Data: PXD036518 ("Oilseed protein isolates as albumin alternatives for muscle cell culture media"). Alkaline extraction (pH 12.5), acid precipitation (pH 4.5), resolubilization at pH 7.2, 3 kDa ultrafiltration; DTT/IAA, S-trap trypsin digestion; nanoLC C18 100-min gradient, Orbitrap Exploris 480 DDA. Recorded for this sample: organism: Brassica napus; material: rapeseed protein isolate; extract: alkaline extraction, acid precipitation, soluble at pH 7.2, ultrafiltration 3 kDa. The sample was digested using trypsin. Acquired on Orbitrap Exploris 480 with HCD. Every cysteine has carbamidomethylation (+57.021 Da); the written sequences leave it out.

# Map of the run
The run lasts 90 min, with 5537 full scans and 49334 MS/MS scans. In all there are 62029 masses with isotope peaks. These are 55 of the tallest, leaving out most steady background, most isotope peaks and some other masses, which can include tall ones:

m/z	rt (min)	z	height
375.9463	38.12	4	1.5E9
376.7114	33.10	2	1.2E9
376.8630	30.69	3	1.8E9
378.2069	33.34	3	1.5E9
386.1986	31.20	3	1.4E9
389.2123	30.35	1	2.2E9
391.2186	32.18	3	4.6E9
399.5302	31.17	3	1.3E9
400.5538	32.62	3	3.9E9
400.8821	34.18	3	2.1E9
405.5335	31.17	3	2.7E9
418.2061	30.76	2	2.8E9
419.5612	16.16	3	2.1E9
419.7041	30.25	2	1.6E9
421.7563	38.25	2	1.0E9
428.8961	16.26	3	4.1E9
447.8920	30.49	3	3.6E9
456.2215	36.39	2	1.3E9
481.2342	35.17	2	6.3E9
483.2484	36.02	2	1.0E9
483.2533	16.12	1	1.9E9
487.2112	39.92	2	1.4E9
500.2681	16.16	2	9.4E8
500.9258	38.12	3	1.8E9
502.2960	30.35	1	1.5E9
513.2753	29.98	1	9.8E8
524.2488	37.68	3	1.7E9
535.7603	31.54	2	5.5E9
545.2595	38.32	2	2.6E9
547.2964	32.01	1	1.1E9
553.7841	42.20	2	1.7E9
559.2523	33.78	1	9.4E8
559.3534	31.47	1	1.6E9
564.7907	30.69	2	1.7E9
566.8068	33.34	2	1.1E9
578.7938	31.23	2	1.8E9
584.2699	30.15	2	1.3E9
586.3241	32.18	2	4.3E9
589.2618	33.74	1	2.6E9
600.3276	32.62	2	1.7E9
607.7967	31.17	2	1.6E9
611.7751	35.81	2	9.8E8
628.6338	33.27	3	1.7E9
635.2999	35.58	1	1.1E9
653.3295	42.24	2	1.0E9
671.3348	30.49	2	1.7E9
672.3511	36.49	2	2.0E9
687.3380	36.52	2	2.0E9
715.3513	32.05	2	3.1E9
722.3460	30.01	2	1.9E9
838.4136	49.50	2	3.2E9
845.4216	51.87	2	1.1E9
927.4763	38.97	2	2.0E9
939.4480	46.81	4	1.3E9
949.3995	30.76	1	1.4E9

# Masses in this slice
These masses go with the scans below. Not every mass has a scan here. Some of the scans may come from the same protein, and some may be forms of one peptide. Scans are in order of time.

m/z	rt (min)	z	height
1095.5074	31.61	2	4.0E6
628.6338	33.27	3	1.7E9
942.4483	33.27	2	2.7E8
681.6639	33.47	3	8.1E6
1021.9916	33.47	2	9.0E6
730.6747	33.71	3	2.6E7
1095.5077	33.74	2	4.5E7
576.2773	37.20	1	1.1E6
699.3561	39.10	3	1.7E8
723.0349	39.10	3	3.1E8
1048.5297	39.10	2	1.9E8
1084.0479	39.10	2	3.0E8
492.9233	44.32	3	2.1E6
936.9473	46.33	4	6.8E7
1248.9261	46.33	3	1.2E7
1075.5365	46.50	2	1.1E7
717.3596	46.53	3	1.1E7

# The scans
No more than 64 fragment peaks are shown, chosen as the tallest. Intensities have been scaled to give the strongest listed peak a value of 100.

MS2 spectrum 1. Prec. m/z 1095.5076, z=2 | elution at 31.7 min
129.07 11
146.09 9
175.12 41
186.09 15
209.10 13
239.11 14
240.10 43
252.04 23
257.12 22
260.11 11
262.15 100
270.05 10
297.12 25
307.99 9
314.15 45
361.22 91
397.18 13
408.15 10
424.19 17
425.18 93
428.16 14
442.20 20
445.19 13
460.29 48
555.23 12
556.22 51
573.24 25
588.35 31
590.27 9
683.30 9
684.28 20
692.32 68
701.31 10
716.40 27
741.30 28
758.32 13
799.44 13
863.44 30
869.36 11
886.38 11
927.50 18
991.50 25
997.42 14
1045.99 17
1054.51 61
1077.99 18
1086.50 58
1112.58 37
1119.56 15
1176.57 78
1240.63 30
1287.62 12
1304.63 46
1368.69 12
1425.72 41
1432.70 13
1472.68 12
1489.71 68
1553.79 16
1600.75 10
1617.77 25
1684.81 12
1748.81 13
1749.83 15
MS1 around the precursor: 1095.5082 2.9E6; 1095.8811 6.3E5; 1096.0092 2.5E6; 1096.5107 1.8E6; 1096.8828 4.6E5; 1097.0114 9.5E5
Assignment: QQGQMQGQQGQQM[+15.9949]QQVVSR
Match probability: 99%
Not ruled out: none
Protein: a variant or close relative of Napin (NAP1, P17333)
Annotated peaks: 175.12 y1+, 262.15 y2+, 361.22 y3+, 460.29 y4+, 588.35 y5+, 716.40 y6+, 863.44 y7+, 991.50 y8+, 1119.56 y9+, 1176.57 y10+, 1304.63 y11+, 1432.70 y12+, 1489.71 y13+, 1617.77 y14+, 1748.81 y15+, 257.12 b2+, 314.15 b3+, 442.20 b4+, 573.24 b5+, 701.31 b6+, 758.32 b7+, 886.38 b8+, 799.44 y7-CH4SO+, 927.50 y8-CH4SO+, 1112.58 y10-CH4SO+, 1240.63 y11-CH4SO+, 1287.62 y11-NH3+, 1368.69 y12-CH4SO+, 1425.72 y13-CH4SO+, 1472.68 y13-NH3+, 1600.75 y14-NH3+, 1684.81 y15-CH4SO+, 239.11 b2-H2O+, 240.10 b2-NH3+, 297.12 b3-NH3+, 424.19 b4-H2O+, 425.18 b4-NH3+, 555.23 b5-H2O+, 556.22 b5-NH3+, 684.28 b6-NH3+, 741.30 b7-NH3+, 869.36 b8-NH3+, 997.42 b9-NH3+, 1086.50 precursor-H2O++, 186.09 int. QG, 260.11 int. QM, 445.19 int. QGQM

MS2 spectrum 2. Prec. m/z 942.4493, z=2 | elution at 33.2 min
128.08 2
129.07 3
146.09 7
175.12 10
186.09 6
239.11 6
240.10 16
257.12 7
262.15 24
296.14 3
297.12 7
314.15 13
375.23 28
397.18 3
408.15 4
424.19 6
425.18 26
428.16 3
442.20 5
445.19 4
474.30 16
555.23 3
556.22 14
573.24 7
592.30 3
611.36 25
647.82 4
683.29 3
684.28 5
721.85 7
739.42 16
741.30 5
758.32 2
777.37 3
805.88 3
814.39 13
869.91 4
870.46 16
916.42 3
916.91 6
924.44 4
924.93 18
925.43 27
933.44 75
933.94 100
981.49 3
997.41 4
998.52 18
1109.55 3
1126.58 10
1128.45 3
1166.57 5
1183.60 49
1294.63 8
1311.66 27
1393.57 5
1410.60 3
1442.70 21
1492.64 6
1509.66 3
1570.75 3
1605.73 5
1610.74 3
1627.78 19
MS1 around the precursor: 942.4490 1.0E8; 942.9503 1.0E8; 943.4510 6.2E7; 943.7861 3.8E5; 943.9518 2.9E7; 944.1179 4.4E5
Assignment: QQGQMQGQQMQHVISR
Match probability: 99%
Not ruled out: none
Protein: a variant or close relative of Napin (NAP1, P17333)
Annotated peaks: 175.12 y1+, 262.15 y2+, 375.23 y3+, 474.30 y4+, 611.36 y5+, 739.42 y6+, 870.46 y7+, 998.52 y8+, 1126.58 y9+, 1183.60 y10+, 592.30 y10++, 1311.66 y11+, 1442.70 y12+, 721.85 y12++, 1570.75 y13+, 1627.78 y14+, 814.39 y14++, 257.12 b2+, 314.15 b3+, 442.20 b4+, 573.24 b5+, 758.32 b7+, 1410.60 b12+, 1509.66 b13+, 981.49 y8-NH3+, 1109.55 y9-NH3+, 1166.57 y10-NH3+, 1294.63 y11-NH3+, 647.82 y11-NH3++, 777.37 y13-NH3++, 1610.74 y14-NH3+, 805.88 y14-NH3++, 869.91 y15-NH3++, 239.11 b2-H2O+, 240.10 b2-NH3+, 296.14 b3-H2O+, 297.12 b3-NH3+, 424.19 b4-H2O+, 425.18 b4-NH3+, 555.23 b5-H2O+, 556.22 b5-NH3+, 683.29 b6-H2O+, 684.28 b6-NH3+, 741.30 b7-NH3+, 997.41 b9-NH3+, 1128.45 b10-NH3+, 1393.57 b12-NH3+, 1492.64 b13-NH3+, 1605.73 b14-NH3+, 933.44 precursor-H2O++, 933.94 precursor-NH3++, 186.09 int. QG, 445.19 int. QGQM

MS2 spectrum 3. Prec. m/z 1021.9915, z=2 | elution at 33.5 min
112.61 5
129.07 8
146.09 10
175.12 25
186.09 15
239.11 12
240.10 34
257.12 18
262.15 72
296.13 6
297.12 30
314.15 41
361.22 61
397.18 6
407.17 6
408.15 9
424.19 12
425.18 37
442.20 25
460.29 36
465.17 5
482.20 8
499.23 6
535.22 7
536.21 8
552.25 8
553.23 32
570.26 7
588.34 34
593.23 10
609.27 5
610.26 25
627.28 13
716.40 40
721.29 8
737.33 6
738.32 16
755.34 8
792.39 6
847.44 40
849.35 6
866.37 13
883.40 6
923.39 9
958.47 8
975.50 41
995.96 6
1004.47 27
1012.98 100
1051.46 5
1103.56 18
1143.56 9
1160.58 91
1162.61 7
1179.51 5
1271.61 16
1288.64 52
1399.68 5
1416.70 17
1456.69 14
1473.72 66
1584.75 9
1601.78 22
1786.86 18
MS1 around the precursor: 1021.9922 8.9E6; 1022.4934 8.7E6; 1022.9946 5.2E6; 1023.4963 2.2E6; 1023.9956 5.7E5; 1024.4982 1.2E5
Assignment: QQGQQGQQGQQMQQVVSR
Match probability: 99%
Not ruled out: none
Protein: a variant or close relative of Napin (NAP1, P17333)
Annotated peaks: 175.12 y1+, 262.15 y2+, 361.22 y3+, 460.29 y4+, 588.34 y5+, 716.40 y6+, 847.44 y7+, 975.50 y8+, 1103.56 y9+, 1160.58 y10+, 1288.64 y11+, 1416.70 y12+, 1473.72 y13+, 1601.78 y14+, 1786.86 y16+, 257.12 b2+, 314.15 b3+, 442.20 b4+, 570.26 b5+, 627.28 b6+, 755.34 b7+, 883.40 b8+, 958.47 y8-NH3+, 1143.56 y10-NH3+, 1271.61 y11-NH3+, 1399.68 y12-NH3+, 1456.69 y13-NH3+, 1584.75 y14-NH3+, 792.39 y14-H2O++, 239.11 b2-H2O+, 240.10 b2-NH3+, 296.13 b3-H2O+, 297.12 b3-NH3+, 424.19 b4-H2O+, 425.18 b4-NH3+, 552.25 b5-H2O+, 553.23 b5-NH3+, 609.27 b6-H2O+, 610.26 b6-NH3+, 737.33 b7-H2O+, 738.32 b7-NH3+, 866.37 b8-NH3+, 923.39 b9-NH3+, 1051.46 b10-NH3+, 1179.51 b11-NH3+, 1012.98 precursor-H2O++, 186.09 int. QG

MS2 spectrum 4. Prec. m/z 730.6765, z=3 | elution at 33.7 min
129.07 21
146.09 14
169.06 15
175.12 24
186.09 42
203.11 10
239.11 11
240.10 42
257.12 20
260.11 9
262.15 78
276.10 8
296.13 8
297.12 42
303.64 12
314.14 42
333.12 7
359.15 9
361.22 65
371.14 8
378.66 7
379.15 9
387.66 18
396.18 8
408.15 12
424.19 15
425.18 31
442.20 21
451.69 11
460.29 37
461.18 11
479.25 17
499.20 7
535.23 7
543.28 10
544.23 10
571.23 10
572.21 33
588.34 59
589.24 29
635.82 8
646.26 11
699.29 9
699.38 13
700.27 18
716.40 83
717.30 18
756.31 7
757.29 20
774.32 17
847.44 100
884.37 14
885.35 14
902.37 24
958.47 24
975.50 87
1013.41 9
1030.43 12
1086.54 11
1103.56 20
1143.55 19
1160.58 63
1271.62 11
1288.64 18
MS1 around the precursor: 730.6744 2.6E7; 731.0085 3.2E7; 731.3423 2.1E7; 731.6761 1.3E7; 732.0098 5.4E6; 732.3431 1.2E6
The same neutral mass as scan 1, at another charge, but 2 min later. A modification may sit on another residue here, which would move the fragments between the two sites. The peaks in common include scan 1's b3+, b4+, y1+, y2+, y3+, y4+, y5+ and y6+.
Assignment: QQGQM[+15.9949]QGQQGQQMQQVVSR
Match probability: 99%
Not ruled out: none
Protein: a variant or close relative of Napin (NAP1, P17333)
Annotated peaks: 175.12 y1+, 262.15 y2+, 361.22 y3+, 460.29 y4+, 588.34 y5+, 716.40 y6+, 847.44 y7+, 975.50 y8+, 1103.56 y9+, 1160.58 y10+, 1288.64 y11+, 257.12 b2+, 314.14 b3+, 442.20 b4+, 589.24 b5+, 717.30 b6+, 774.32 b7+, 902.37 b8+, 1030.43 b9+, 699.38 y6-NH3+, 958.47 y8-NH3+, 479.25 y8-H2O++, 1086.54 y9-NH3+, 543.28 y9-H2O++, 1143.55 y10-NH3+, 1271.62 y11-NH3+, 635.82 y11-H2O++, 239.11 b2-H2O+, 240.10 b2-NH3+, 296.13 b3-H2O+, 297.12 b3-NH3+, 424.19 b4-H2O+, 425.18 b4-NH3+, 571.23 b5-H2O+, 572.21 b5-NH3+, 699.29 b6-H2O+, 700.27 b6-NH3+, 756.31 b7-H2O+, 757.29 b7-NH3+, 884.37 b8-H2O+, 885.35 b8-NH3+, 1013.41 b9-NH3+, 186.09 int. QG, 260.11 int. QM, 276.10 int. QM[+15.9949], 333.12 int. GQM[+15.9949], 461.18 int. QGQM[+15.9949]

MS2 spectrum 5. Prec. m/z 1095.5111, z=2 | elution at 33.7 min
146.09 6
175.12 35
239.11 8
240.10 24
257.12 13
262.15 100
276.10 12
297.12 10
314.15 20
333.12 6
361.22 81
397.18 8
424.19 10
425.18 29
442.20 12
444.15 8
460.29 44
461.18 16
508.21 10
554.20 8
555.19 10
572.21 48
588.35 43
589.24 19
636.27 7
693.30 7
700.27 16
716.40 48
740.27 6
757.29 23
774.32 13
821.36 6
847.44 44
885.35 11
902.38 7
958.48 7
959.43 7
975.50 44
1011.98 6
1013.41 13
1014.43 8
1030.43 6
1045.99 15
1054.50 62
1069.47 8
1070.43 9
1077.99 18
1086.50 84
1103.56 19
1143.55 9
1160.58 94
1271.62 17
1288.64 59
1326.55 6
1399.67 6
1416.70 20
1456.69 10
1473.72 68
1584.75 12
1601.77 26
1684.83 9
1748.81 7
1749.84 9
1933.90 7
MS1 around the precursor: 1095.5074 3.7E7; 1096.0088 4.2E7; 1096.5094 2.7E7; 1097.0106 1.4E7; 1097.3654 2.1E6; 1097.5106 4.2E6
Same neutral mass as scan 4, at another charge and at about the same time. Recurring here: scan 4's y4+, y5+, y6+, y7+, y8+, y9+, y10+ and y11+.
Assignment: QQGQM[+15.9949]QGQQGQQMQQVVSR
Match probability: 99%
Not ruled out: none
Protein: a variant or close relative of Napin (NAP1, P17333)
Annotated peaks: 175.12 y1+, 262.15 y2+, 361.22 y3+, 460.29 y4+, 588.35 y5+, 716.40 y6+, 847.44 y7+, 975.50 y8+, 1103.56 y9+, 1160.58 y10+, 1288.64 y11+, 1416.70 y12+, 1473.72 y13+, 1601.77 y14+, 1748.81 y15+, 1933.90 y17+, 257.12 b2+, 314.15 b3+, 442.20 b4+, 589.24 b5+, 774.32 b7+, 902.38 b8+, 1030.43 b9+, 958.48 y8-NH3+, 1143.55 y10-NH3+, 1271.62 y11-NH3+, 1399.67 y12-NH3+, 1456.69 y13-NH3+, 1584.75 y14-NH3+, 239.11 b2-H2O+, 240.10 b2-NH3+, 297.12 b3-NH3+, 424.19 b4-H2O+, 425.18 b4-NH3+, 572.21 b5-NH3+, 700.27 b6-NH3+, 757.29 b7-NH3+, 885.35 b8-NH3+, 1013.41 b9-NH3+, 1070.43 b10-NH3+, 1326.55 b12-NH3+, 1086.50 precursor-H2O++, 276.10 int. QM[+15.9949], 333.12 int. GQM[+15.9949], 461.18 int. QGQM[+15.9949]

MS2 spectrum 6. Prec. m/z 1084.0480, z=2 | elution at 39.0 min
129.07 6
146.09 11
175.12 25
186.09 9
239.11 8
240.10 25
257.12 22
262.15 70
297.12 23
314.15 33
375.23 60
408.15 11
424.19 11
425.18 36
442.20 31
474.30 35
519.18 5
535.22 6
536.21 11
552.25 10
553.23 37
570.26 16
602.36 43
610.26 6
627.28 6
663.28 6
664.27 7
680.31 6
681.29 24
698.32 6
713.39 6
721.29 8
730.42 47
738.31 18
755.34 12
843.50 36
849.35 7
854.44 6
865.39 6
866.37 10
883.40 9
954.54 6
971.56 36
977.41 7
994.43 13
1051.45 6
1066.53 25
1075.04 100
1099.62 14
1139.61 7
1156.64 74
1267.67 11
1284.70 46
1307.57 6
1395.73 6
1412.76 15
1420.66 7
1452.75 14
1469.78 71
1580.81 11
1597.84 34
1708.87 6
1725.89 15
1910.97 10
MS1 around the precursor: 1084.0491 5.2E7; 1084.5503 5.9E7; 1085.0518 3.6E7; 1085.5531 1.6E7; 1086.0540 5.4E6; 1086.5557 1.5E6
Assignment: QQGQQQGQQGQQLQQVISR
Match probability: 99%
Not ruled out: none
Protein: a variant or close relative of Napin (NAP1, P17333)
Annotated peaks: 175.12 y1+, 262.15 y2+, 375.23 y3+, 474.30 y4+, 602.36 y5+, 730.42 y6+, 843.50 y7+, 971.56 y8+, 1099.62 y9+, 1156.64 y10+, 1284.70 y11+, 1412.76 y12+, 1469.78 y13+, 1597.84 y14+, 1725.89 y15+, 1910.97 y17+, 257.12 b2+, 314.15 b3+, 442.20 b4+, 570.26 b5+, 698.32 b6+, 755.34 b7+, 883.40 b8+, 713.39 y6-NH3+, 954.54 y8-NH3+, 1139.61 y10-NH3+, 1267.67 y11-NH3+, 1395.73 y12-NH3+, 1452.75 y13-NH3+, 1580.81 y14-NH3+, 1708.87 y15-NH3+, 854.44 y15-H2O++, 239.11 b2-H2O+, 240.10 b2-NH3+, 297.12 b3-NH3+, 424.19 b4-H2O+, 425.18 b4-NH3+, 552.25 b5-H2O+, 553.23 b5-NH3+, 680.31 b6-H2O+, 681.29 b6-NH3+, 738.31 b7-NH3+, 865.39 b8-H2O+, 866.37 b8-NH3+, 994.43 b9-NH3+, 1051.45 b10-NH3+, 1307.57 b12-NH3+, 1420.66 b13-NH3+, 1075.04 precursor-H2O++, 186.09 int. QG

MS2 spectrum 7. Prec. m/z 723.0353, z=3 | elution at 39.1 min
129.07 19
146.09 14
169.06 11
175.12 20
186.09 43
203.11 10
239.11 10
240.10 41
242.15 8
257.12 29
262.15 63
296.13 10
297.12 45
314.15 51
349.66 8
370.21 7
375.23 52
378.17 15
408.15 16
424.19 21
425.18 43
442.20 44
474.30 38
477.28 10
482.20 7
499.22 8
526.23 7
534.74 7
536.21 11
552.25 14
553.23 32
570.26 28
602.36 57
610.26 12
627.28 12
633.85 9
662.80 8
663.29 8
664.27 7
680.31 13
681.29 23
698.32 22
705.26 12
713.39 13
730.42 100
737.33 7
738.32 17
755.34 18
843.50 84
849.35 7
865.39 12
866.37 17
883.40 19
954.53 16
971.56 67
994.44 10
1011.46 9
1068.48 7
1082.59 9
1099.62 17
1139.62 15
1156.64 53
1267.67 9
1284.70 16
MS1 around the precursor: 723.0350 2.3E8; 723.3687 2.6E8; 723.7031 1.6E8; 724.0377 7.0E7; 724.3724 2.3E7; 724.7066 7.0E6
The same neutral mass as scan 6, in a different charge state and at about the same time. The peaks in common include scan 6's y4+, y5+, y6+, y7+, y8+, y9+, y10+ and y11+.
Assignment: QQGQQQGQQGQQLQQVISR
Match probability: 99%
Not ruled out: none
Protein: a variant or close relative of Napin (NAP1, P17333)
Annotated peaks: 175.12 y1+, 262.15 y2+, 375.23 y3+, 474.30 y4+, 602.36 y5+, 730.42 y6+, 843.50 y7+, 971.56 y8+, 1099.62 y9+, 1156.64 y10+, 1284.70 y11+, 257.12 b2+, 314.15 b3+, 442.20 b4+, 570.26 b5+, 698.32 b6+, 755.34 b7+, 883.40 b8+, 1011.46 b9+, 1068.48 b10+, 713.39 y6-NH3+, 954.53 y8-NH3+, 477.28 y8-H2O++, 1082.59 y9-NH3+, 1139.62 y10-NH3+, 1267.67 y11-NH3+, 633.85 y11-H2O++, 239.11 b2-H2O+, 240.10 b2-NH3+, 296.13 b3-H2O+, 297.12 b3-NH3+, 424.19 b4-H2O+, 425.18 b4-NH3+, 552.25 b5-H2O+, 553.23 b5-NH3+, 680.31 b6-H2O+, 681.29 b6-NH3+, 737.33 b7-H2O+, 738.32 b7-NH3+, 865.39 b8-H2O+, 866.37 b8-NH3+, 994.44 b9-NH3+, 186.09 int. QG, 242.15 int. QL, 370.21 int. QQL

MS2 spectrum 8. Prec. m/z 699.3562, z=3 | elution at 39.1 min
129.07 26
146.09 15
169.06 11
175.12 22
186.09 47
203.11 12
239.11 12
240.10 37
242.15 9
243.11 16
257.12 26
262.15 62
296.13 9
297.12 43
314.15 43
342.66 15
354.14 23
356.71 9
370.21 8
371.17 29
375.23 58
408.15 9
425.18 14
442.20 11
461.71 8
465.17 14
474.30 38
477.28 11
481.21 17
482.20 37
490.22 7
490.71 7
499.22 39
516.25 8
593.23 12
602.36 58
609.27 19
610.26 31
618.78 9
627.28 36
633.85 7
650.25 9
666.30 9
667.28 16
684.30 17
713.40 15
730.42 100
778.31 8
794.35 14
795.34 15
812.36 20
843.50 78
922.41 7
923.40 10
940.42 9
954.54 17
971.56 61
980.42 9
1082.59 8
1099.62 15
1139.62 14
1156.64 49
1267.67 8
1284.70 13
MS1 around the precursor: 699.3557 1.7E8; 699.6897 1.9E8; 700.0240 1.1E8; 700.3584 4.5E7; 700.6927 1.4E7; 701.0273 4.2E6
Assignment: QQGGQQGQQGQQLQQVISR
Match probability: 99%
Not ruled out: none
Protein: a variant or close relative of Napin (NAP1, P17333)
Annotated peaks: 175.12 y1+, 262.15 y2+, 375.23 y3+, 474.30 y4+, 602.36 y5+, 730.42 y6+, 843.50 y7+, 971.56 y8+, 1099.62 y9+, 1156.64 y10+, 1284.70 y11+, 257.12 b2+, 314.15 b3+, 371.17 b4+, 499.22 b5+, 627.28 b6+, 684.30 b7+, 812.36 b8+, 940.42 b9+, 713.40 y6-NH3+, 356.71 y6-H2O++, 954.54 y8-NH3+, 477.28 y8-H2O++, 1082.59 y9-NH3+, 1139.62 y10-NH3+, 1267.67 y11-NH3+, 633.85 y11-H2O++, 239.11 b2-H2O+, 240.10 b2-NH3+, 296.13 b3-H2O+, 297.12 b3-NH3+, 354.14 b4-NH3+, 481.21 b5-H2O+, 482.20 b5-NH3+, 609.27 b6-H2O+, 610.26 b6-NH3+, 666.30 b7-H2O+, 667.28 b7-NH3+, 794.35 b8-H2O+, 795.34 b8-NH3+, 922.41 b9-H2O+, 923.40 b9-NH3+, 980.42 b10-NH3+, 186.09 int. QG, 242.15 int. QL, 243.11 int. QGG, 370.21 int. QQL, 442.20 int. QQGQ

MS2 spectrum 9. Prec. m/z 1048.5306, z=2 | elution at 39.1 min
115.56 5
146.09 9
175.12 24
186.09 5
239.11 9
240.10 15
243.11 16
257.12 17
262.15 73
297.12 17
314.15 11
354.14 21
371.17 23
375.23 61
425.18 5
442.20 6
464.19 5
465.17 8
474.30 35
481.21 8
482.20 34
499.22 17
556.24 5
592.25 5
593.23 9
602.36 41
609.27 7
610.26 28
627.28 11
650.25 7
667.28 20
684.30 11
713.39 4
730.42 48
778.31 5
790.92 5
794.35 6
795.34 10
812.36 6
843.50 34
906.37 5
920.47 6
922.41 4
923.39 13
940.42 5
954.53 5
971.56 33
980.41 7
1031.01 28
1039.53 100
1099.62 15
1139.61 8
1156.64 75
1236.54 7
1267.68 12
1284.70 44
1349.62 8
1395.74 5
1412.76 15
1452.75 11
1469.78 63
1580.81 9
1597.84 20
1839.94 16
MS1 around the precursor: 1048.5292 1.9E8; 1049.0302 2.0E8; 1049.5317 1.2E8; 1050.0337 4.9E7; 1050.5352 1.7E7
The same neutral mass as scan 8, in a different charge state and at about the same time. Recurring here: scan 8's y4+, y5+, y6+, y7+, y8+, y9+, y10+ and y11+.
Assignment: QQGGQQGQQGQQLQQVISR
Match probability: 99%
Not ruled out: none
Protein: a variant or close relative of Napin (NAP1, P17333)
Annotated peaks: 175.12 y1+, 262.15 y2+, 375.23 y3+, 474.30 y4+, 602.36 y5+, 730.42 y6+, 843.50 y7+, 971.56 y8+, 1099.62 y9+, 1156.64 y10+, 1284.70 y11+, 1412.76 y12+, 1469.78 y13+, 1597.84 y14+, 1839.94 y17+, 920.47 y17++, 257.12 b2+, 314.15 b3+, 371.17 b4+, 499.22 b5+, 627.28 b6+, 684.30 b7+, 812.36 b8+, 940.42 b9+, 713.39 y6-NH3+, 954.53 y8-NH3+, 1139.61 y10-NH3+, 1267.68 y11-NH3+, 1395.74 y12-NH3+, 1452.75 y13-NH3+, 1580.81 y14-NH3+, 239.11 b2-H2O+, 240.10 b2-NH3+, 297.12 b3-NH3+, 354.14 b4-NH3+, 481.21 b5-H2O+, 482.20 b5-NH3+, 609.27 b6-H2O+, 610.26 b6-NH3+, 667.28 b7-NH3+, 794.35 b8-H2O+, 795.34 b8-NH3+, 922.41 b9-H2O+, 923.39 b9-NH3+, 980.41 b10-NH3+, 1236.54 b12-NH3+, 1349.62 b13-NH3+, 1039.53 precursor-H2O++, 186.09 int. QG, 243.11 int. QGG, 442.20 int. QQGQ

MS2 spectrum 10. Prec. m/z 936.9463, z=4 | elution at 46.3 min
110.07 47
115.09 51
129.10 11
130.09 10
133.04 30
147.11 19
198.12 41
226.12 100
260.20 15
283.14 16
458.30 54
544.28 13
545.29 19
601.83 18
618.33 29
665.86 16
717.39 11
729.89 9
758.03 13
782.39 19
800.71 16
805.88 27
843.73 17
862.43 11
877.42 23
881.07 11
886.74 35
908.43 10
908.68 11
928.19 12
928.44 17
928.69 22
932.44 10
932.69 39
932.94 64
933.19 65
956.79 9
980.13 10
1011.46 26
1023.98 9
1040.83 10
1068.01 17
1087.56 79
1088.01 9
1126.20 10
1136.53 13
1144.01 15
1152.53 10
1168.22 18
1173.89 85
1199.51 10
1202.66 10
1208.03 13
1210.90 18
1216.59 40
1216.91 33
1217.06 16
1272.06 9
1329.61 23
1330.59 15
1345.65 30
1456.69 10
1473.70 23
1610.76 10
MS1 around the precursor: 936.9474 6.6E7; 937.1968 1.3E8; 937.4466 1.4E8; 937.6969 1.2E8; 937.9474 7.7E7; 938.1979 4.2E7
Assignment: SQGPQQRPPLLQQCCNELHQEEPLCVCPTLK
Match probability: 99%
Not ruled out: none
Protein: a variant or close relative of Napin (NAP1, P17333)
Annotated peaks: 147.11 y1+, 260.20 y2+, 458.30 y4+, 618.33 y5+, 717.39 y6+, 877.42 y7+, 1087.56 y9+, 544.28 y9++, 1345.65 y11+, 1473.70 y12+, 1610.76 y13+, 805.88 y13++, 862.43 y14++, 1144.01 y18++, 1208.03 y19++, 1272.06 y20++, 782.39 b7+, 545.29 b10++, 1202.66 b11+, 601.83 b11++, 665.86 b12++, 729.89 b13++, 1011.46 b17++, 1068.01 b18++, 1136.53 b19++, 758.03 b19+++, 800.71 b20+++, 843.73 b21+++, 1329.61 b22++, 886.74 b22+++, 956.79 b24+++, 129.10 y1-H2O+, 130.09 y1-NH3+, 1456.69 y12-NH3+, 1199.51 y19-NH3++, 932.44 precursor-H2O++++, 932.69 precursor-NH3++++, 198.12 int. PQ-CO, 226.12 int. PQ, 283.14 int. QGP, 110.07 immonium H, 133.04 immonium C(cam), 932.94 precursor-NH3++++ M+1, 933.19 precursor-NH3++++ M+2

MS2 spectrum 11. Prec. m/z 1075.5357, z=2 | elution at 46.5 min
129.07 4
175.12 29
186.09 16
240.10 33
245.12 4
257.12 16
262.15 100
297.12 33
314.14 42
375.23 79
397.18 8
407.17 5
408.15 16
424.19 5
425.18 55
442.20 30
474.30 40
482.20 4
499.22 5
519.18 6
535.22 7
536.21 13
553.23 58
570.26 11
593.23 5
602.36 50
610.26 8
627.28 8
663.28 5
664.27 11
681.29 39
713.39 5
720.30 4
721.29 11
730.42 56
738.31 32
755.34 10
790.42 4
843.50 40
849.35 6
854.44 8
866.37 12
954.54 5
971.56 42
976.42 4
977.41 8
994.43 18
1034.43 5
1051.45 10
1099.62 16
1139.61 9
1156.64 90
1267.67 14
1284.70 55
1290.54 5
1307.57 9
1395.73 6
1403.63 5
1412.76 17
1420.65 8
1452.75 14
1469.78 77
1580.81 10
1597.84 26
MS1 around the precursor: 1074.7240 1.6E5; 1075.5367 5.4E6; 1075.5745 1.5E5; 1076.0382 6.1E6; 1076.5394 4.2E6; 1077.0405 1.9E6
Relative to scan 6, the neutral mass is about 17.02 Da lighter. Recurring here: that scan's y7+, y8+, y9+, y10+, y11+, y12+, y13+ and y14+. Moved by the same mass: scan 6's b2+ to 240.10, b3+ to 297.12, b4+ to 425.18, b5+ to 553.23, b6+ to 681.29.
Assignment: [-17.0265]-QQGQQQGQQGQQLQQVISR
Match probability: 99%
Not ruled out: none
Protein: a variant or close relative of Napin (NAP1, P17333)
Annotated peaks: 175.12 y1+, 262.15 y2+, 375.23 y3+, 474.30 y4+, 602.36 y5+, 730.42 y6+, 843.50 y7+, 971.56 y8+, 1099.62 y9+, 1156.64 y10+, 1284.70 y11+, 1412.76 y12+, 1469.78 y13+, 1597.84 y14+, 240.10 b2+, 297.12 b3+, 425.18 b4+, 553.23 b5+, 681.29 b6+, 738.31 b7+, 866.37 b8+, 994.43 b9+, 1051.45 b10+, 1307.57 b12+, 1420.65 b13+, 245.12 y2-NH3+, 713.39 y6-NH3+, 954.54 y8-NH3+, 1139.61 y10-NH3+, 1267.67 y11-NH3+, 1395.73 y12-NH3+, 1452.75 y13-NH3+, 1580.81 y14-NH3+, 790.42 y14-H2O++, 854.44 y15-H2O++, 407.17 b4-H2O+, 408.15 b4-NH3+, 535.22 b5-H2O+, 536.21 b5-NH3+, 663.28 b6-H2O+, 664.27 b6-NH3+, 720.30 b7-H2O+, 721.29 b7-NH3+, 849.35 b8-NH3+, 976.42 b9-H2O+, 977.41 b9-NH3+, 1034.43 b10-NH3+, 1290.54 b12-NH3+, 1403.63 b13-NH3+, 397.18 a4+, 186.09 int. QG, 257.12 int. QQ, 314.14 int. QGQ, 442.20 int. QGQQ

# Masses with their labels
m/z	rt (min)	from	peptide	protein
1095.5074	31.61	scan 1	QQGQMQGQQGQQM[+15.9949]QQVVSR	a variant or close relative of NAP1
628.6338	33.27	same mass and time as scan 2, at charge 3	QQGQMQGQQMQHVISR	a variant or close relative of NAP1
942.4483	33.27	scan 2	QQGQMQGQQMQHVISR	a variant or close relative of NAP1
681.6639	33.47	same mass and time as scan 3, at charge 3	QQGQQGQQGQQMQQVVSR	a variant or close relative of NAP1
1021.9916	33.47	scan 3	QQGQQGQQGQQMQQVVSR	a variant or close relative of NAP1
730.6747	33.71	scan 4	QQGQM[+15.9949]QGQQGQQMQQVVSR	a variant or close relative of NAP1
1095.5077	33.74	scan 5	QQGQM[+15.9949]QGQQGQQMQQVVSR	a variant or close relative of NAP1
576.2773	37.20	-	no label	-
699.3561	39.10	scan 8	QQGGQQGQQGQQLQQVISR	a variant or close relative of NAP1
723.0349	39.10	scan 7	QQGQQQGQQGQQLQQVISR	a variant or close relative of NAP1
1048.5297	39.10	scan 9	QQGGQQGQQGQQLQQVISR	a variant or close relative of NAP1
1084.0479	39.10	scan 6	QQGQQQGQQGQQLQQVISR	a variant or close relative of NAP1
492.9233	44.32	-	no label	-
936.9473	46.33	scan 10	SQGPQQRPPLLQQCCNELHQEEPLCVCPTLK	a variant or close relative of NAP1
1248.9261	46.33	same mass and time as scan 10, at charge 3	SQGPQQRPPLLQQCCNELHQEEPLCVCPTLK	a variant or close relative of NAP1
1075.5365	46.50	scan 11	[-17.0265]-QQGQQQGQQGQQLQQVISR	a variant or close relative of NAP1
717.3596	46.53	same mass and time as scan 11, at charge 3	[-17.0265]-QQGQQQGQQGQQLQQVISR	a variant or close relative of NAP1

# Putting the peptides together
- Scans 1, 2, 3, 4, 5, 6, 7, 8, 9, 10 and 11: 6 peptides of Napin (NAP1, P17333) or of its close relatives.